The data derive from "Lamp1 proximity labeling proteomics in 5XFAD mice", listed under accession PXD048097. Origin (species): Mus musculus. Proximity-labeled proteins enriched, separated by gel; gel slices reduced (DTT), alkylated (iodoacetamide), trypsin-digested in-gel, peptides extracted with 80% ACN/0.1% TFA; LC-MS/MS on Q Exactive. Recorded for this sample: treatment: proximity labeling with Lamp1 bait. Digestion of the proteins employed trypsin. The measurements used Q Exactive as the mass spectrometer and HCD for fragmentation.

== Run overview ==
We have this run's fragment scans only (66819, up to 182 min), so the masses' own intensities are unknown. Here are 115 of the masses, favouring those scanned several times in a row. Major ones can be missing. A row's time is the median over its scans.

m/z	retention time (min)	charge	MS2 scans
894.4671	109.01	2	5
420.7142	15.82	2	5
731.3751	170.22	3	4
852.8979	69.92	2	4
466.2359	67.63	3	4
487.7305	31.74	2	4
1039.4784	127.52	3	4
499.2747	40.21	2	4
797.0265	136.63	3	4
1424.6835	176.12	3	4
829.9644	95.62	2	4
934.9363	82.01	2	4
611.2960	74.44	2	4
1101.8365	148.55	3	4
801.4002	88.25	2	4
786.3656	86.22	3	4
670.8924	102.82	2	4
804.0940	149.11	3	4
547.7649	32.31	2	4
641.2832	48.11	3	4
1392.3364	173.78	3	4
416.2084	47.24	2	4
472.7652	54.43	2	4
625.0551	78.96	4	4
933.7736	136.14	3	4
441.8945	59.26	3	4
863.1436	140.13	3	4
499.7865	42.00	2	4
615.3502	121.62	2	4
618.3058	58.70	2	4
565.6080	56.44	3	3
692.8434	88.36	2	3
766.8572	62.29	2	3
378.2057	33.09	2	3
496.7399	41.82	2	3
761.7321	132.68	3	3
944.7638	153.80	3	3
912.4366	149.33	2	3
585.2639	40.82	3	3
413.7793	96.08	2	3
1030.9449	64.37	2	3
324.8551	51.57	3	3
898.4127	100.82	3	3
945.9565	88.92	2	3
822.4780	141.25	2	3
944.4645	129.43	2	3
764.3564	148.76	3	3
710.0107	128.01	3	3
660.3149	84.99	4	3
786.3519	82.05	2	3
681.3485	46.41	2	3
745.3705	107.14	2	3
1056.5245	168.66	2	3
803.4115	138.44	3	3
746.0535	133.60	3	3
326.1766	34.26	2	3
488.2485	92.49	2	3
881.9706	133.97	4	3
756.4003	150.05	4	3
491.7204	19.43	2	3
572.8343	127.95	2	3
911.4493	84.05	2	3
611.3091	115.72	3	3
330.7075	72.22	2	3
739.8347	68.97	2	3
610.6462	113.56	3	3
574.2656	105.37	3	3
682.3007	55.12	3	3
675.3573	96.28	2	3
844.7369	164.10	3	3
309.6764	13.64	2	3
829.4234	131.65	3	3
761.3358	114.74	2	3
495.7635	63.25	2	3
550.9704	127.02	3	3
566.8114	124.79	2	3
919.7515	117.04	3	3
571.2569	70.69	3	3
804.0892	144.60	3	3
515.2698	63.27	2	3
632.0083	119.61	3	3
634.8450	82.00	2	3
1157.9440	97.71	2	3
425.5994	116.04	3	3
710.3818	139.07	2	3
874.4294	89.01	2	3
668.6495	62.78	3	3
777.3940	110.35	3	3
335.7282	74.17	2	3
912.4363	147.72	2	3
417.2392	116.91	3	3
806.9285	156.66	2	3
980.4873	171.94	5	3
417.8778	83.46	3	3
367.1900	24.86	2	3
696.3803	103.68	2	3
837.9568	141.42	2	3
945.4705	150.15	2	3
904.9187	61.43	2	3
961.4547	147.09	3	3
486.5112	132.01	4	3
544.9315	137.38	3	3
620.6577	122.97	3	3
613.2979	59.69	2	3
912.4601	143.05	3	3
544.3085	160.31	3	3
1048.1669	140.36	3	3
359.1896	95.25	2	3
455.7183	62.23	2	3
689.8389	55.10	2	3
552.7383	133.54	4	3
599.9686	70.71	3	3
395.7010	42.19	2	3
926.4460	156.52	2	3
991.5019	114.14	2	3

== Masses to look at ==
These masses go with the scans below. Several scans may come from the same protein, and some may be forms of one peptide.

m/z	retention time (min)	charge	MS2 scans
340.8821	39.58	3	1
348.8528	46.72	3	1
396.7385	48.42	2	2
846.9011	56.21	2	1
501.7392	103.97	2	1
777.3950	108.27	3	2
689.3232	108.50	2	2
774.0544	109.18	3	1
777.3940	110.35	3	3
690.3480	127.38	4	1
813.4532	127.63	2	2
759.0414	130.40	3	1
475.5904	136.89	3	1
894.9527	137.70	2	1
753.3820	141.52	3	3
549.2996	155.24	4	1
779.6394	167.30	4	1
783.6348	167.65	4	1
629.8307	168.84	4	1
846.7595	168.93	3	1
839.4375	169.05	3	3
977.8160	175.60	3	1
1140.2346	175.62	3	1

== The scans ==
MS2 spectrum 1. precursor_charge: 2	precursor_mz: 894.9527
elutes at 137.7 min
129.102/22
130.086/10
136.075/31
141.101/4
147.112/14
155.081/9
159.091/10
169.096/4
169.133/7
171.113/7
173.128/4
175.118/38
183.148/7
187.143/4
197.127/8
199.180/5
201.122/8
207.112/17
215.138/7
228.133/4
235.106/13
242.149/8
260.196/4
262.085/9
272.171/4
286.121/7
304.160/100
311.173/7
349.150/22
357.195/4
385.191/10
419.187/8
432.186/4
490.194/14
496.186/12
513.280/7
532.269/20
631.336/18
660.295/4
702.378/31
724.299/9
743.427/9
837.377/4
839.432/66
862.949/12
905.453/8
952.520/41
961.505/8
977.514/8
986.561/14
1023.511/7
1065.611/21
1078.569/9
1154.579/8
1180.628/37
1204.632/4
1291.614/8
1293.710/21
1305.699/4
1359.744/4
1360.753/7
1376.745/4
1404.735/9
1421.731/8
Possible sequences:
* AYNM[Oxidation]LDIIHAVIDER (prob. 99%)
Fragment assignments:
136.075: imm. Y
171.113: int(AV)
175.118: y1
207.112: a2
235.106: b2
262.085: int(NM[Oxidation])
304.160: y2
349.150: b3
419.187: y3
432.186: b4-CH4SO
490.194: int(NM[Oxidation]LD)
496.186: b4
532.269: y4
631.336: y5
660.295: b6-CH4SO
702.378: y6
724.299: b6
837.377: b7
839.432: y7
862.949: p-CH4SO++
952.520: y8
1065.611: y9
1180.628: y10
1293.710: y11
1376.745: y12-CH4SO
1421.731: b13-CH4SO

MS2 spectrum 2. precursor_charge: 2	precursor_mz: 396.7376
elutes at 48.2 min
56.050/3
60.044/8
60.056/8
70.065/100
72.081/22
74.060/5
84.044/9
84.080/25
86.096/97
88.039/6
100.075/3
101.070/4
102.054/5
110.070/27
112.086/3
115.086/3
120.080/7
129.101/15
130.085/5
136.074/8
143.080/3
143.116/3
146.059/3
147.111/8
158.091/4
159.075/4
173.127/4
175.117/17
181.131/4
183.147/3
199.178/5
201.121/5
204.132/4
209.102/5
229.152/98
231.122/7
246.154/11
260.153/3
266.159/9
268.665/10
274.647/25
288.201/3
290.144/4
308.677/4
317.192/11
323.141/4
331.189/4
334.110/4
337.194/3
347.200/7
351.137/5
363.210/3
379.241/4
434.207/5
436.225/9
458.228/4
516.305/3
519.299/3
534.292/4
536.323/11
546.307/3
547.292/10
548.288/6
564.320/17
Possible sequences:
* KHANIPL (prob. 85%)
Fragment assignments:
70.065: imm. P
84.080: imm. K-NH3
86.096: imm. L/I
110.070: imm. H
209.102: int(HA)
229.152: y2
266.159: b2
323.141: int(HAN)
331.189: b6++
337.194: b3
434.207: b4-NH3
436.225: int(HANI)
536.323: a5
546.307: b5-H2O
547.292: b5-NH3
564.320: b5

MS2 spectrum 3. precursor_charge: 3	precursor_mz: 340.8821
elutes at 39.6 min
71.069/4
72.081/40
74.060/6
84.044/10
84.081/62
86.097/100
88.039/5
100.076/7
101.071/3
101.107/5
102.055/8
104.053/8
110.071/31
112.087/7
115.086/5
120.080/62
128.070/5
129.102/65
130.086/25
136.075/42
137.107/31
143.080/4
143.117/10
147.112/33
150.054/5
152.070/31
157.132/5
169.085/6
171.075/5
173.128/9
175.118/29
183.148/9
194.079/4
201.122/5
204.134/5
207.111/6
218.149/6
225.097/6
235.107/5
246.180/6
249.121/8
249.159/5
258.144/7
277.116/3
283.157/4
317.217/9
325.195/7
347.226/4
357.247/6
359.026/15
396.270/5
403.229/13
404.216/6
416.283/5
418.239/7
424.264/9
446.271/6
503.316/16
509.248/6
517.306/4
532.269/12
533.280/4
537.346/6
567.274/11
Possible sequences:
* RPAVLHSLK (prob. 99%)
Fragment assignments:
72.081: imm. V
74.060: y1++
84.081: imm. K-NH3
86.097: imm. L/I
101.107: imm. K
110.071: imm. H
112.087: imm. R-NH3
129.102: y1-H2O
130.086: y1-NH3
147.112: y1
325.195: b3
347.226: y3
396.270: a4
424.264: b4
537.346: b5

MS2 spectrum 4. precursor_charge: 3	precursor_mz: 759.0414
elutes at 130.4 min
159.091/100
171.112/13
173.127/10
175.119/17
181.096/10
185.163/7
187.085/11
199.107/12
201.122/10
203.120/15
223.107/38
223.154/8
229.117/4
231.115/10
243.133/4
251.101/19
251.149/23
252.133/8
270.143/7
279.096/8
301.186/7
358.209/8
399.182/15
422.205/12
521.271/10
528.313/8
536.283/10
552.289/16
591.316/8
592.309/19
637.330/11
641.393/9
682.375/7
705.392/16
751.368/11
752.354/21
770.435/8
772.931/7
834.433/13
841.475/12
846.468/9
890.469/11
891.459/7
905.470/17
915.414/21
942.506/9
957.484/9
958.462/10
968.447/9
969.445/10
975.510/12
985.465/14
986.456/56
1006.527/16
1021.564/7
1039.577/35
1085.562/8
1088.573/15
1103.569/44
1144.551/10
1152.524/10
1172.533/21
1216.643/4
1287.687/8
Possible sequences:
* HLLGDTN[Deamidated]YAWPTAEIAVM[Oxidation]GAK (prob. 98%)
Fragment assignments:
159.091: imm. W
171.112: int(LG)
181.096: int(PT-H2O)
199.107: int(PT)
201.122: y2-NH3
223.154: a2
243.133: int(EI)
251.101: int(N[Deamidated]Y-CO)
251.149: b2
252.133: int(PTA-H2O)
270.143: int(PTA)
279.096: int(N[Deamidated]Y)
358.209: y4-CH4SO
422.205: y4
521.271: y5
528.313: y6-CH4SO
536.283: b5
552.289: y11++
592.309: y6
637.330: b6
641.393: y7-CH4SO
705.392: y7
752.354: b7
770.435: y8-CH4SO
834.433: y8
841.475: y9-CH4SO
905.470: y9
915.414: b8
958.462: a9
968.447: b9-H2O
969.445: b9-H2O 13C
986.456: b9
1006.527: y10
1039.577: y11-CH4SO
1085.562: y11-H2O
1103.569: y11
1172.533: b10

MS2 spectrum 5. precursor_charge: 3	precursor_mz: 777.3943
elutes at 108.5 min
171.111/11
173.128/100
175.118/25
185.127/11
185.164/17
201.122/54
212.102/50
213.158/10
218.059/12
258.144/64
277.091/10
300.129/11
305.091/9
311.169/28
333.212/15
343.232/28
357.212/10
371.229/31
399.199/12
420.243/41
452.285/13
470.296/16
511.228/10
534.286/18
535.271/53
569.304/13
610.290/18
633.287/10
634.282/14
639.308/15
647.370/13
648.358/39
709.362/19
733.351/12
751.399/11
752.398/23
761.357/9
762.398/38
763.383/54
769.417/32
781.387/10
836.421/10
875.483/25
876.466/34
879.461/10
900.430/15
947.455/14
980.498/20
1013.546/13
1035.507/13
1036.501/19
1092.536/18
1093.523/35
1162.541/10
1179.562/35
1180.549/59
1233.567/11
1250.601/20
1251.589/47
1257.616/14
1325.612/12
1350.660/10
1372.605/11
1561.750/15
Possible sequences:
* TVGIVGNQPNVASGC[Carbamidomethyl]LDIN[Deamidated]SSVK (prob. 95%)
Fragment assignments:
171.111: int(GI)
173.128: a2
185.164: int(IV-CO)
201.122: b2
212.102: int(PN)
213.158: int(IV)
218.059: int(GC[Carbamidomethyl])
258.144: b3
300.129: int(GNQ)
305.091: int(SGC[Carbamidomethyl])
311.169: int(PNV)
333.212: y3
343.232: a4
371.229: b4
399.199: int(VGNQ)
420.243: y4
452.285: b5-H2O
470.296: b5
535.271: y5
648.358: y6
751.399: b8-H2O
752.398: b8-NH3
763.383: y7
769.417: b8
781.387: y15++
876.466: y8
1036.501: y9
1093.523: y10
1162.541: y11-H2O
1180.549: y11
1233.567: y12-H2O
1251.589: y12
1350.660: y13
1561.750: y15

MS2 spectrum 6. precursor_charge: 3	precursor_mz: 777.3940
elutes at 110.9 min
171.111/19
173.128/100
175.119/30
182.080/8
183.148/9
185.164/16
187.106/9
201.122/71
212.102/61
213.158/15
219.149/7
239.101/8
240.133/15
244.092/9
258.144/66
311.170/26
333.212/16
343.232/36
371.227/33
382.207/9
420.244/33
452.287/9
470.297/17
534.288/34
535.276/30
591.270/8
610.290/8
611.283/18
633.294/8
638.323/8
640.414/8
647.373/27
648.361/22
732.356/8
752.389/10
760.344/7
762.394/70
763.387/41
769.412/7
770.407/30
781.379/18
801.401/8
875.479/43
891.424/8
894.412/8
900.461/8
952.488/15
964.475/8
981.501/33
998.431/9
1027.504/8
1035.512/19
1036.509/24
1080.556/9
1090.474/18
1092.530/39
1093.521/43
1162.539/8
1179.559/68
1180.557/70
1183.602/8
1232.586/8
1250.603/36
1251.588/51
Same precursor as scan 5, but 2 min later. A modification may sit on another residue here, which would move the fragments between the two sites. Recurring here: scan 5's b2, b3, b4, b5, b8, y3, y4 and y15++.
Possible sequences:
* TVGIVGNQPN[Deamidated]VASGC[Carbamidomethyl]LDINSSVK (prob. 60%)
* TVGIVGN[Deamidated]QPNVASGC[Carbamidomethyl]LDINSSVK (prob. 20%)
* TVGIVGNQ[Deamidated]PNVASGC[Carbamidomethyl]LDINSSVK (prob. 15%)
Fragment assignments, taking the likeliest candidate:
171.111: int(GI)
173.128: a2
185.164: int(IV-CO)
187.106: int(SV)
201.122: b2
213.158: int(IV)
240.133: b3-H2O
258.144: b3
333.212: y3
343.232: a4
371.227: b4
420.244: y4
452.287: b5-H2O
470.297: b5
534.288: y5
647.373: y6
752.389: b8-NH3
762.394: y7
769.412: b8
781.379: y15++
875.479: y8
964.475: b10-NH3
981.501: b10
1035.512: y9
1036.509: y9 13C
1080.556: b11
1092.530: y10
1162.539: y11-NH3
1179.559: y11
1180.557: y11 13C
1232.586: y12-H2O
1250.603: y12

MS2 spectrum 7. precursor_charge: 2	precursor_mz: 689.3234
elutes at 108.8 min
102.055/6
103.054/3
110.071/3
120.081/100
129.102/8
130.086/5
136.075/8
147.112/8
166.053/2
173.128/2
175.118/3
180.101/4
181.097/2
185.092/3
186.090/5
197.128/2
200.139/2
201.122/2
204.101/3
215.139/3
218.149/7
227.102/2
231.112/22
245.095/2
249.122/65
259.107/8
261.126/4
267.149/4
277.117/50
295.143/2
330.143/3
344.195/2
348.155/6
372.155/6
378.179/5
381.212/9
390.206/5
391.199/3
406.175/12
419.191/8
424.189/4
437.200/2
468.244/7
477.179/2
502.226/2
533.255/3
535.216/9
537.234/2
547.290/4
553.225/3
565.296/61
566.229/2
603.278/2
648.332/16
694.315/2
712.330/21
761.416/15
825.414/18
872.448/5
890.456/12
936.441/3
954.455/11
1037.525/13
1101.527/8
Possible sequences:
* EFFEIM[Oxidation]PSYAK (prob. 99%)
Fragment assignments:
102.055: a1
120.081: imm. F
129.102: y1-H2O
130.086: y1-NH3
136.075: imm. Y
147.112: y1
185.092: int(PS)
200.139: y2-H2O
201.122: y2-NH3
218.149: y2
245.095: int(M[Oxidation]P)
249.122: a2
259.107: b2-H2O
261.126: int(IM[Oxidation])
267.149: int(FF-CO)
277.117: b2
295.143: int(FF)
348.155: y6-NH3++
381.212: y3
406.175: b3-H2O
419.191: int(PSYA)
424.189: b3
468.244: y4
535.216: b4-H2O
537.234: int(FEIM[Oxidation])
547.290: y5-H2O
553.225: b4
565.296: y5
648.332: y6-CH4SO
694.315: y6-H2O
712.330: y6
761.416: y7-CH4SO
825.414: y7
890.456: y8-CH4SO
936.441: y8-H2O
954.455: y8
1037.525: y9-CH4SO
1101.527: y9

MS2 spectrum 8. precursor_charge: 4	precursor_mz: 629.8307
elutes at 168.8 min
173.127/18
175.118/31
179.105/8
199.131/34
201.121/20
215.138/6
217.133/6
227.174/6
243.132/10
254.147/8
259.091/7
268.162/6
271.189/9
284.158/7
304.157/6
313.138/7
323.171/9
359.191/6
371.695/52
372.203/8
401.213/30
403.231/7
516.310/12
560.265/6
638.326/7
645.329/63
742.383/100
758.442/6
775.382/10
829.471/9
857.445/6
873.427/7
Possible sequences:
* LSTVASTDILATVLEEMPPFPER (prob. 90%)
Fragment assignments:
173.127: a2
175.118: y1
201.121: b2
215.138: int(LE-CO)
227.174: int(IL)
243.132: int(LE)
259.091: int(EE)
284.158: b3-H2O
304.157: y2
323.171: y5++
359.191: int(STVA)
371.695: y6++
401.213: y3
645.329: y5
742.383: y6
775.382: b8
873.427: y7

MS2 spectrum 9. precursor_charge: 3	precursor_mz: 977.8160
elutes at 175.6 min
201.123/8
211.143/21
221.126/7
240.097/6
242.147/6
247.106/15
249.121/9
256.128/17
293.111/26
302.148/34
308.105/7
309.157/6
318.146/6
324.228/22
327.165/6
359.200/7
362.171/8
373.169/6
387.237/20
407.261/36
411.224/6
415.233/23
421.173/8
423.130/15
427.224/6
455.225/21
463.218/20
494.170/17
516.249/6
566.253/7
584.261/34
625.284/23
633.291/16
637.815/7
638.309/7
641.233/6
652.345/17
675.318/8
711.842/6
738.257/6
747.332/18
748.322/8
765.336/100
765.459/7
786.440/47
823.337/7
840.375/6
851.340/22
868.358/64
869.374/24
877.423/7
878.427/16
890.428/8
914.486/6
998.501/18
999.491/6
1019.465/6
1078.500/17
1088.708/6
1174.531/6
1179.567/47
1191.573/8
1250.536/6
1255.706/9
Possible sequences:
* FC[Carbamidomethyl]DAFNIPLITFVDVPGFLPGTAQEY (prob. 90%)
Fragment assignments:
256.128: int(PGT)
293.111: y2-H2O
302.148: int(PGF)
308.105: b2
324.228: int(IPL)
327.165: int(PGTA)
362.171: int(FVD)
411.224: int(VDVP)
415.233: int(PGFL)
421.173: y3-H2O
423.130: b3
455.225: int(PGTAQ)
463.218: int(TFVD)
494.170: b4
584.261: int(PGTAQE)
641.233: b5
738.257: b6-NH3
747.332: y7-H2O
748.322: y7-NH3
765.336: y7
851.340: b7-NH3
868.358: b7
878.427: y8
1078.500: b9
1174.531: b10-NH3
1179.567: y11
1191.573: b10

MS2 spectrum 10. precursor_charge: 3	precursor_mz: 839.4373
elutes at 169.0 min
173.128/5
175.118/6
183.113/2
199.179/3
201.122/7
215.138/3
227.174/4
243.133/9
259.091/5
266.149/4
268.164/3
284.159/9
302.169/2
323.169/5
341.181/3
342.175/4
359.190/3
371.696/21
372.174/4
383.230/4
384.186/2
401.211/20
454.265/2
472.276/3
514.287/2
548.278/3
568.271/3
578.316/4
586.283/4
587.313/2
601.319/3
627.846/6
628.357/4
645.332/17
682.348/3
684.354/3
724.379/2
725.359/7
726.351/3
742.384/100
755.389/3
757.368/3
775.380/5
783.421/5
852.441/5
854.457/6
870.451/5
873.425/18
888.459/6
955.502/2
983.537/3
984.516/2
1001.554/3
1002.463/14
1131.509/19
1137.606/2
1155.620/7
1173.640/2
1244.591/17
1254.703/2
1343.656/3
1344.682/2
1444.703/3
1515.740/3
Same neutral mass as scan 8, at another charge and at about the same time. Shared peaks include scan 8's b8, y1, y3, y5, y5++, y6, y6++ and y7.
Possible sequences:
* LSTVASTDILATVLEEMPPFPER (prob. 99%)
Fragment assignments:
173.128: a2
175.118: y1
183.113: b2-H2O
199.179: int(IL-CO)
201.122: b2
215.138: int(LE-CO)
227.174: int(IL)
243.133: int(LE)
259.091: int(EE)
284.159: b3-H2O
302.169: b3
323.169: y5++
359.190: int(STVA)
371.696: y6++
372.174: int(LEE)
383.230: b4-H2O
384.186: y3-NH3
401.211: y3
454.265: b5-H2O
472.276: b5
548.278: y4
568.271: int(PPFPE)
645.332: y5
724.379: y6-H2O
725.359: y6-NH3
742.384: y6
757.368: b8-H2O
775.380: b8
870.451: b9-H2O
873.425: y7
888.459: b9
983.537: b10-H2O
1001.554: b10
1002.463: y8
1131.509: y9
1155.620: b12-H2O
1173.640: b12
1244.591: y10
1254.703: b13-H2O
1343.656: y11
1444.703: y12
1515.740: y13

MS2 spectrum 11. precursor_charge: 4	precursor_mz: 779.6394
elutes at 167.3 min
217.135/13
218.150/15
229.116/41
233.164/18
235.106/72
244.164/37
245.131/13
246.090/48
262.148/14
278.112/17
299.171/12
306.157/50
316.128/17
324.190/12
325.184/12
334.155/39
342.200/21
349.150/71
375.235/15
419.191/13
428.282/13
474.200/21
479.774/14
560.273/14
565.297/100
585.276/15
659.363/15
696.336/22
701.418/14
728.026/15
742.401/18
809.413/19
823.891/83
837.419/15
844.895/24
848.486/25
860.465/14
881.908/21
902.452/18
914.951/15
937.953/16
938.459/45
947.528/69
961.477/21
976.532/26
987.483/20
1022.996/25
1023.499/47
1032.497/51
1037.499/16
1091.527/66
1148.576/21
Possible sequences:
* AYNMLDIIHAVIDEREFFEIMPSYAK (prob. 90%)
Fragment assignments:
218.150: y2
235.106: b2
342.200: int(LDI)
349.150: b3
419.191: int(PSYA)
474.200: int(NMLD)
565.297: y5
696.336: y6
728.026: y18+++
809.413: y7
823.891: y13++
937.953: y15++
938.459: y8
987.483: y16++
1022.996: y17++
1023.499: y17++ 13C
1091.527: y18++

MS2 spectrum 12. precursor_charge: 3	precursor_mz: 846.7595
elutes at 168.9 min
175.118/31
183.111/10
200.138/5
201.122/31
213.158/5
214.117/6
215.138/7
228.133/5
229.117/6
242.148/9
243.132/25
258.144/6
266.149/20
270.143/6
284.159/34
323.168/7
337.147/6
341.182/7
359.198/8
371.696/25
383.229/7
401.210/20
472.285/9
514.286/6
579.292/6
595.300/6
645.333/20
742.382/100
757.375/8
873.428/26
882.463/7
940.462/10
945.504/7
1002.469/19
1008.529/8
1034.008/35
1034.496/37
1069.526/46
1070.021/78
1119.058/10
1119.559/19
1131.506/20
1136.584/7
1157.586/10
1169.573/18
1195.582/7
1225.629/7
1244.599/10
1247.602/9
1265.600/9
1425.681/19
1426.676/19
Compared with scan 8, this peptide measures about 21.96 Da heavier. The peaks in common include scan 8's b2, y1, y3, y5, y5++, y6, y6++ and y7.
Possible sequences:
* LSTVASTDILATVLEEMPPFPER, carrying a sodium ion in place of a proton (+21.982 Da) at an undetermined site (prob. 90%)
Fragment assignments:
175.118: y1
183.111: b2-H2O
201.122: b2
213.158: int(VL)
215.138: int(LE-CO)
243.132: int(LE)
258.144: int(VAS)
284.159: b3-H2O
323.168: y5++
371.696: y6++
383.229: b4-H2O
401.210: y3
472.285: b5
645.333: y5
742.382: y6
873.428: y7
1002.469: y8
1034.008: y18++
1069.526: y19++
1070.021: y19++ 13C
1119.058: y20++
1119.559: y20++ 13C
1131.506: y9
1169.573: y21++
1244.599: y10
1426.676: y12-H2O

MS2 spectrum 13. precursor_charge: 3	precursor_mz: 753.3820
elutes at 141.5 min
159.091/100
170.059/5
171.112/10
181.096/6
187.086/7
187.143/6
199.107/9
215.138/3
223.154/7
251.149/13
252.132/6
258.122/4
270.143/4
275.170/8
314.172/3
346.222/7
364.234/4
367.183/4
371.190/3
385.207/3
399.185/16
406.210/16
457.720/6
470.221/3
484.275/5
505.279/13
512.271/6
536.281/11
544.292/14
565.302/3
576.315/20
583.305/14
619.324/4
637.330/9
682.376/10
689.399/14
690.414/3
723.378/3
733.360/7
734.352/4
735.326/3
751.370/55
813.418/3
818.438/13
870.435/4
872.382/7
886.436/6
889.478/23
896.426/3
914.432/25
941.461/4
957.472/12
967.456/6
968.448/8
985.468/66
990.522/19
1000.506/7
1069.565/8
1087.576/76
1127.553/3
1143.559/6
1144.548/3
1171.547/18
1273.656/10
Compared with scan 4, this peptide measures about 16.98 Da lighter. Recurring here: that scan's b2, b5 and b6.
Possible sequences:
* HLLGDTNYAWPTAEIAVMGAK (prob. 99%)
Fragment assignments:
159.091: imm. W
171.112: int(LG)
181.096: int(PT-H2O)
199.107: int(PT)
223.154: a2
251.149: b2
252.132: int(PTA-H2O)
258.122: int(AW)
270.143: int(PTA)
275.170: y3
314.172: int(AEI)
346.222: b3-H2O
364.234: b3
367.183: b7-H2O++
385.207: int(AEIA)
399.185: int(PTAE)
406.210: y4
457.720: b8++
505.279: y5
512.271: int(PTAEI)
536.281: b5
544.292: y11++
576.315: y6
583.305: int(PTAEIA)
637.330: b6
689.399: y7
723.378: a7
733.360: b7-H2O
751.370: b7
818.438: y8
886.436: a8
889.478: y9
896.426: b8-H2O
914.432: b8
957.472: a9
967.456: b9-H2O
968.448: b9-NH3
985.468: b9
990.522: y10
1069.565: y11-H2O
1087.576: y11
1143.559: a10
1171.547: b10
1273.656: y12

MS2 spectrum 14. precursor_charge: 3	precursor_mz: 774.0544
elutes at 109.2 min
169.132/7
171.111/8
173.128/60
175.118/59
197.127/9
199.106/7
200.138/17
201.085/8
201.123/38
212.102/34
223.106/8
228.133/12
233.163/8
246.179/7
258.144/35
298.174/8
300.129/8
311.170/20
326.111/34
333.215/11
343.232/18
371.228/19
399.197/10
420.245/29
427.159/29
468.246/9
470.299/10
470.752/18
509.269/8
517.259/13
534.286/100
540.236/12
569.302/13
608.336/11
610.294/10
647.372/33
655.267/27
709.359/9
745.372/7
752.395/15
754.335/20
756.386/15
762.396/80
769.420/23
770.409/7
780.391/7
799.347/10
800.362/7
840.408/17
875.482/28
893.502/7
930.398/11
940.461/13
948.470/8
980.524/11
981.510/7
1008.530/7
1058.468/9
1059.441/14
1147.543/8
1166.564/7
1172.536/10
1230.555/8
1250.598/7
Relative to scan 5, this peptide measures about 10.02 Da lighter. Recurring here: that scan's b2, b3, b4, b5, b8, y3 and y4.
Possible sequences:
* TVGIVGNQPNVASGC[Trioxidation]LDINSSVK (prob. 85%)
Fragment assignments:
171.111: int(GI)
173.128: a2
200.138: int(IN-CO)
201.123: b2
212.102: int(PN)
228.133: int(IN)
246.179: y2
258.144: b3
300.129: int(GNQ)
311.170: int(PNV)
333.215: y3
343.232: a4
371.228: b4
399.197: int(VGNQ)
420.245: y4
470.299: b5
517.259: y5-NH3
534.286: y5
647.372: y6
745.372: y7-NH3
752.395: b8-NH3
762.396: y7
769.420: b8
840.408: y16++
875.482: y8
980.524: b10

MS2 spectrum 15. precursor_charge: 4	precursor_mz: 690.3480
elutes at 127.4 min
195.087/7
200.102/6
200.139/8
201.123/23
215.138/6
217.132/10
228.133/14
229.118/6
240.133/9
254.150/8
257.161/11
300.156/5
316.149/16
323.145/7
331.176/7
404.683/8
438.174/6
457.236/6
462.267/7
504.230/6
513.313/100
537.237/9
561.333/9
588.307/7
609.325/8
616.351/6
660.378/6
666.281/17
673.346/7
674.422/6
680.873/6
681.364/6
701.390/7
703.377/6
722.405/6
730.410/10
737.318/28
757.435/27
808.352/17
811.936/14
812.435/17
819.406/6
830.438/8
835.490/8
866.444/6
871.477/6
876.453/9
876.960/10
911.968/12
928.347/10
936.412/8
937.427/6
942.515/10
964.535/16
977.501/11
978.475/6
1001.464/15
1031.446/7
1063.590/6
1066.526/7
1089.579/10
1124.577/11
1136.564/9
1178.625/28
Possible sequences:
* GHQDVEAAQAEYVEK[Methyl]FANPFPAAVR (prob. 85%)
Fragment assignments:
195.087: b2
200.102: int(AQ)
201.123: int(VE-CO)
229.118: int(VE)
240.133: int(PAA)
257.161: y5++
300.156: int(VEA)
323.145: b3
404.683: b8++
438.174: b4
504.230: b10++
513.313: y5
537.237: b5
616.351: y11++
660.378: y6
666.281: b6
680.873: y12++
730.410: y13++
737.318: b7
757.435: y7
808.352: b8
811.936: y14++
812.435: y14++ 13C
871.477: y8
876.453: y15++
876.960: y15++ 13C
911.968: y16++
936.412: b9
942.515: y9
1001.464: b18++
1089.579: y10

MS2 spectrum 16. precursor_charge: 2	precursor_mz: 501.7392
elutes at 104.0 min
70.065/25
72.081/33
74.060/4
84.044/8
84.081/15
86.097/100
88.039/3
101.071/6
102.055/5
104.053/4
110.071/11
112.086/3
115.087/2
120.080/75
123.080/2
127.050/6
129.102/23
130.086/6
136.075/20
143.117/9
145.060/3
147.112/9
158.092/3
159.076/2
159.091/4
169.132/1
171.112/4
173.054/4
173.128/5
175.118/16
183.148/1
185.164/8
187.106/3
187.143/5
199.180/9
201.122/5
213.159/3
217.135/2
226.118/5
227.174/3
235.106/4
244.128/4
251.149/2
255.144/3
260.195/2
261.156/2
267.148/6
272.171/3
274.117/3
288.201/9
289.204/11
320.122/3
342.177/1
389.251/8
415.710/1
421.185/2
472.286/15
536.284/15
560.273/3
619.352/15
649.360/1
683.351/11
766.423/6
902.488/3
Possible sequences:
* GDFFM[Oxidation]TLR (prob. 99%)
Fragment assignments:
74.060: imm. T
86.097: imm. L/I
88.039: imm. D
104.053: imm. M
112.086: imm. R-NH3
120.080: imm. F
145.060: a2
158.092: y1-NH3
173.054: b2
175.118: y1
288.201: y2
320.122: b3
342.177: y5++
389.251: y3
415.710: y6++
472.286: y4-CH4SO
536.284: y4
619.352: y5-CH4SO
683.351: y5
766.423: y6-CH4SO

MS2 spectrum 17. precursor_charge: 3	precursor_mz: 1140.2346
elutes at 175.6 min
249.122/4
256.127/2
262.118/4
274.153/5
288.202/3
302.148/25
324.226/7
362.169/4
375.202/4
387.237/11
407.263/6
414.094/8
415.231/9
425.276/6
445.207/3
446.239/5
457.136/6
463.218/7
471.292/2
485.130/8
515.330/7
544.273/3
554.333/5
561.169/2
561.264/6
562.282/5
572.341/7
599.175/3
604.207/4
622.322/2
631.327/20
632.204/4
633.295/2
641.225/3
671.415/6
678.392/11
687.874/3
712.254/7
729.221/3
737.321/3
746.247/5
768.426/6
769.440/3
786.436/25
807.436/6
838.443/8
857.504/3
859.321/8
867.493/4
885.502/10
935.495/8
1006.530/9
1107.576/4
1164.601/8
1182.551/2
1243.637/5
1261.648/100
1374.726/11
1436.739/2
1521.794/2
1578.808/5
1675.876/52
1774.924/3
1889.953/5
Possible sequences:
* FC[Trioxidation]DAFNIPLITFVDVPGFLPGTAQEYGGIIR (prob. 85%)
Fragment assignments:
249.122: int(TF)
256.127: int(PGT)
262.118: int(FN)
288.202: y2
302.148: int(PGF)
324.226: int(IPL)
362.169: int(FVD)
375.202: int(FNI)
414.094: b3
415.231: int(PGFL)
425.276: int(PLIT)
446.239: int(AFNI)
457.136: a4
463.218: int(TFVD)
485.130: b4
515.330: y5
572.341: int(PLITF)
604.207: a5
622.322: y12-H2O++
631.327: y12++
632.204: b5
671.415: int(PLITFV)
678.392: y6
687.874: y13++
729.221: b6-NH3
746.247: b6
807.436: y7
838.443: y16++
859.321: b7
935.495: y8
1006.530: y9
1107.576: y10
1164.601: y11
1182.551: b10
1243.637: y12-H2O
1261.648: y12
1374.726: y13
1521.794: y14
1578.808: y15
1675.876: y16
1774.924: y17
1889.953: y18

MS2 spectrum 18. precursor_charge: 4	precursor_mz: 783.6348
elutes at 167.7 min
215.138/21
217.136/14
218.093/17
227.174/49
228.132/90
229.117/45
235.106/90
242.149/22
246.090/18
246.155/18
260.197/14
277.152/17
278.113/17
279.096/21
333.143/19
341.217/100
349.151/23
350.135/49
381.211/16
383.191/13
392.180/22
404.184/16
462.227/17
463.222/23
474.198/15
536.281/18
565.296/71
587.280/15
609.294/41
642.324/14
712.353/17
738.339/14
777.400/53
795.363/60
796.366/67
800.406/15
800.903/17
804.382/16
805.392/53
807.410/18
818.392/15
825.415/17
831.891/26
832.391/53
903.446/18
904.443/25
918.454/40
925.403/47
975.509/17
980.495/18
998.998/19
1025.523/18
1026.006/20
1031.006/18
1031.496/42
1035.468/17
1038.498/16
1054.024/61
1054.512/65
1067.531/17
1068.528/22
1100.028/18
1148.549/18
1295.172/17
Compared with scan 11, the neutral mass is about 15.98 Da heavier. The peaks in common include that scan's b2, b3 and y5. Shifted by that mass, divided by the ion's charge: scan 11's y13++ to 831.891, y17++ to 1031.006.
Possible sequences:
* AYNMLDIIHAVIDEREFFEIM[Oxidation]PSYAK (prob. 90%)
Fragment assignments:
235.106: b2
349.151: b3
381.211: y3
565.296: y5
807.410: b20+++
825.415: y7
831.891: y13++
998.998: y17-CH4SO++
1031.006: y17++
1054.512: b9-NH3
Probable co-eluting peptide: AFVHWYVGEGM[Oxidation]EEGEFSEAR (3+, m/z 782.67): y2 246.155, y4 462.227, y5 609.294, y6 738.339, y7 795.363, b6 804.382, b7 903.446

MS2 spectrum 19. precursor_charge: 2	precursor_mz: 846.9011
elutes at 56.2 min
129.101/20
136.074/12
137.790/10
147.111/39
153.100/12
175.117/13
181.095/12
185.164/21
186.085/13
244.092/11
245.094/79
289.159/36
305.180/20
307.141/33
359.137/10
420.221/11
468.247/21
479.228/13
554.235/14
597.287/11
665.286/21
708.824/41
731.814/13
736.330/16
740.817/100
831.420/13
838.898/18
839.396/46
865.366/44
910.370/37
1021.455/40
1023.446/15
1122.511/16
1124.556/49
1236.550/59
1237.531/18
Possible sequences:
* VLPM[Oxidation]NTGVEAGETAC[Carbamidomethyl]K (prob. 99%)
Fragment assignments:
129.101: y1-H2O
147.111: y1
185.164: a2
245.094: int(PM[Oxidation])
307.141: y2
359.137: int(PM[Oxidation]N)
479.228: y4
665.286: y6
708.824: y14-CH4SO++
731.814: y14-H2O++
736.330: y7
740.817: y14++
865.366: y8
1021.455: y10
1122.511: y11
1236.550: y12

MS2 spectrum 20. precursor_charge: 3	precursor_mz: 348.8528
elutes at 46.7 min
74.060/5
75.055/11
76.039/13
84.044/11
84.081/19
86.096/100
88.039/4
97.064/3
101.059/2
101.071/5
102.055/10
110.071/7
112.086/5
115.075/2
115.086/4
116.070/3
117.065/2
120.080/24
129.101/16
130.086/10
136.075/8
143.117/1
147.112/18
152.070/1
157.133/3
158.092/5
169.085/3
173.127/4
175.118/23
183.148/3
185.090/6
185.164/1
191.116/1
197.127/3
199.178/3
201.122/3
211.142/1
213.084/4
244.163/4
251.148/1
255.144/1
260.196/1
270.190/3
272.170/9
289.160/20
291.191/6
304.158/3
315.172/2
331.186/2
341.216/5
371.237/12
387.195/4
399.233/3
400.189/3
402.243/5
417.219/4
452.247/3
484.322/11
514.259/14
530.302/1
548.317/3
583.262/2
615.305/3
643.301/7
Possible sequences:
* RLEDELGGR (prob. 99%)
Fragment assignments:
84.044: imm. E-H2O
86.096: imm. L/I
88.039: imm. D
102.055: imm. E
112.086: imm. R-NH3
158.092: y1-NH3
175.118: y1
191.116: b3-H2O++
270.190: b2
289.160: y3
371.237: a3
399.233: b3
402.243: y4
514.259: b4
615.305: a5
643.301: b5

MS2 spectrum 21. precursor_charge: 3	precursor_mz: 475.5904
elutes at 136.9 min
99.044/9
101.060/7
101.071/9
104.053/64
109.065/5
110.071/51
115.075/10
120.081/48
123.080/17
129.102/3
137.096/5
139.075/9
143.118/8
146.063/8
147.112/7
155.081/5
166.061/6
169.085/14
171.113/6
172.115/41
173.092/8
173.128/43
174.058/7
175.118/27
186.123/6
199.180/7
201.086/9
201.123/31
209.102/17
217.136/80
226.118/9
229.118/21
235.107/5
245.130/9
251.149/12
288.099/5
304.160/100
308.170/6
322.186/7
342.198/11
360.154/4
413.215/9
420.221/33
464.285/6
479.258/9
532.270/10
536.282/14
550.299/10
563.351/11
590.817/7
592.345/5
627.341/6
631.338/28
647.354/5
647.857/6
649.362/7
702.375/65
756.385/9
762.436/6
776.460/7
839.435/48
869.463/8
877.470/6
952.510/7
Relative to scan 1, this peptide measures about 364.14 Da lighter. Recurring here: that scan's y1, y2, y4, y5, y6, y7 and y8. Moved by the same mass: scan 1's b6 to 360.154 (b3 here).
Possible sequences:
* MLDIIHAVIDER (prob. 99%)
Fragment assignments:
104.053: imm. M
110.071: imm. H
143.118: int(AV-CO)
171.113: int(AV)
175.118: y1
201.123: int(LD-CO)
209.102: int(HA)
217.136: a2
229.118: int(LD)
245.130: b2
251.149: int(IH)
304.160: y2
308.170: int(HAV)
322.186: int(IHA)
360.154: b3
420.221: y7++
479.258: int(DIIH)
532.270: y4
590.817: y10++
631.338: y5
647.354: y11++
647.857: y11++ 13C
702.375: y6
839.435: y7
952.510: y8

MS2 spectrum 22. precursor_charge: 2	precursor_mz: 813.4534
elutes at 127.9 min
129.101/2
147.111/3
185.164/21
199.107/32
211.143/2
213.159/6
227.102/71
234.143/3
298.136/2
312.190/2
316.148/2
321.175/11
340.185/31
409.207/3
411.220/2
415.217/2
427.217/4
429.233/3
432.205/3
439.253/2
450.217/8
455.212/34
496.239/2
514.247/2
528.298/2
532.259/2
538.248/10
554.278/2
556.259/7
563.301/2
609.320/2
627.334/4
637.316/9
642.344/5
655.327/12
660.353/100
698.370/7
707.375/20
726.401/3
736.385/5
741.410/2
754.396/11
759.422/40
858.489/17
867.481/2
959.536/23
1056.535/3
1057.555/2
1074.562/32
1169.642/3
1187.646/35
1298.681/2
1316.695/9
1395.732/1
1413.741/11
Possible sequences:
* LVPELDTVVPLESSK (prob. 99%)
Fragment assignments:
129.101: y1-H2O
147.111: y1
185.164: a2
199.107: int(PE-CO)
211.143: int(PL)
213.159: b2
227.102: int(PE)
234.143: y2
298.136: int(DTV-H2O)
316.148: int(DTV)
321.175: y3
340.185: int(PEL)
415.217: int(DTVV)
427.217: int(PLES)
429.233: int(LDTV)
432.205: y4-H2O
439.253: b4
450.217: y4
455.212: int(PELD)
514.247: int(PLESS)
556.259: int(PELDT)
563.301: y5
642.344: y6-H2O
655.327: int(PELDTV)
660.353: y6
698.370: y13-H2O++
707.375: y13++
741.410: y7-H2O
759.422: y7
858.489: y8
867.481: b8
959.536: y9
1074.562: y10
1169.642: y11-H2O
1187.646: y11
1298.681: y12-H2O
1316.695: y12
1395.732: y13-H2O
1413.741: y13

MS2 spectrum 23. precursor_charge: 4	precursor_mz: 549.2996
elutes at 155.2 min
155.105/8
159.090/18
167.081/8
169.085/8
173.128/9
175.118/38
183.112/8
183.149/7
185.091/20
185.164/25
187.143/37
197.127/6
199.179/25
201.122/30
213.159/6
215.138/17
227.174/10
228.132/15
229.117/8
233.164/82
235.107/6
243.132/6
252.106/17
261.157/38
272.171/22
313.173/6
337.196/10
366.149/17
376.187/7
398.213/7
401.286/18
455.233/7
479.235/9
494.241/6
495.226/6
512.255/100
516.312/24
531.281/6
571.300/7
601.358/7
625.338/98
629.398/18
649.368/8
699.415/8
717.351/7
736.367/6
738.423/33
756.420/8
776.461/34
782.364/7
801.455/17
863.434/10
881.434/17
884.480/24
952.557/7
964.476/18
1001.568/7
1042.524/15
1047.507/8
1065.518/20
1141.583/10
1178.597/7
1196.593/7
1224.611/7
Possible sequences:
* FLDLSLHDTVTTLILGGHNK (prob. 99%)
Fragment assignments:
228.132: int(LGG)
233.164: a2
252.106: int(GGH)
261.157: b2
313.173: y6++
366.149: int(GGHN)
376.187: b3
398.213: y3
455.233: y4
495.226: y5-NH3
512.255: y5
571.300: b10++
625.338: y6
738.423: y7
952.557: y9
1042.524: b9
1141.583: b10
1224.611: b11-H2O

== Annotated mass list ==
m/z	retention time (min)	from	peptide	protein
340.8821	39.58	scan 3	RPAVLHSLK	Stxbp5
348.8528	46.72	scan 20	RLEDELGGR	Vps16
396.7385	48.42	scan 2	KHANIPL	Pccb
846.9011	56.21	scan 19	VLPM[Oxidation]NTGVEAGETAC[Carbamidomethyl]K	Oat
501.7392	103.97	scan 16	GDFFM[Oxidation]TLR	Vps16
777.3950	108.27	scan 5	TVGIVGNQPNVASGC[Carbamidomethyl]LDIN[Deamidated]SSVK	Pccb
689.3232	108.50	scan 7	EFFEIM[Oxidation]PSYAK	Pccb
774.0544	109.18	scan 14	TVGIVGNQPNVASGC[Trioxidation]LDINSSVK	Pccb
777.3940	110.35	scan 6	TVGIVGNQPN[Deamidated]VASGC[Carbamidomethyl]LDINSSVK (site uncertain)	Pccb
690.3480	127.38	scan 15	GHQDVEAAQAEYVEK[Methyl]FANPFPAAVR	Pccb
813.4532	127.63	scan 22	LVPELDTVVPLESSK	Pccb
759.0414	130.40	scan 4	HLLGDTN[Deamidated]YAWPTAEIAVM[Oxidation]GAK	Pccb
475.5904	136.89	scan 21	MLDIIHAVIDER	Pccb
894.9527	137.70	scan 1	AYNM[Oxidation]LDIIHAVIDER	Pccb
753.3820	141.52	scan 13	HLLGDTNYAWPTAEIAVMGAK	Pccb
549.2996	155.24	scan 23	FLDLSLHDTVTTLILGGHNK	Vps16
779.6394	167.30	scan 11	AYNMLDIIHAVIDEREFFEIMPSYAK	Pccb
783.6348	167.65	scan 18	AYNMLDIIHAVIDEREFFEIM[Oxidation]PSYAK	Pccb
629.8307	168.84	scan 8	LSTVASTDILATVLEEMPPFPER	Ap2a2
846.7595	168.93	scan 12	LSTVASTDILATVLEEMPPFPER with a sodium ion in place of a proton (+21.982 Da) (unlocalised)	Ap2a2
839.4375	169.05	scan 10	LSTVASTDILATVLEEMPPFPER	Ap2a2
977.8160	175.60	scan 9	FC[Carbamidomethyl]DAFNIPLITFVDVPGFLPGTAQEY	Pccb
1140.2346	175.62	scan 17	FC[Trioxidation]DAFNIPLITFVDVPGFLPGTAQEYGGIIR	Pccb

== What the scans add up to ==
- Scans 1, 2, 4, 5, 6, 7, 9, 11, 13, 14, 15, 17, 18, 21 and 22: 11 peptides of Propionyl-CoA carboxylase beta chain, mitochondrial (Pccb, Q99MN9). These scans cover residues 300-340, 353-375, 382-412, 448-468, 477-501 and 535-541 of its 541 residues.
- Scans 16, 20 and 23: 3 peptides of Vacuolar protein sorting-associated protein 16 homolog (Vps16, Q920Q4). These scans cover residues 588-595 and 682-710 of its 839 residues.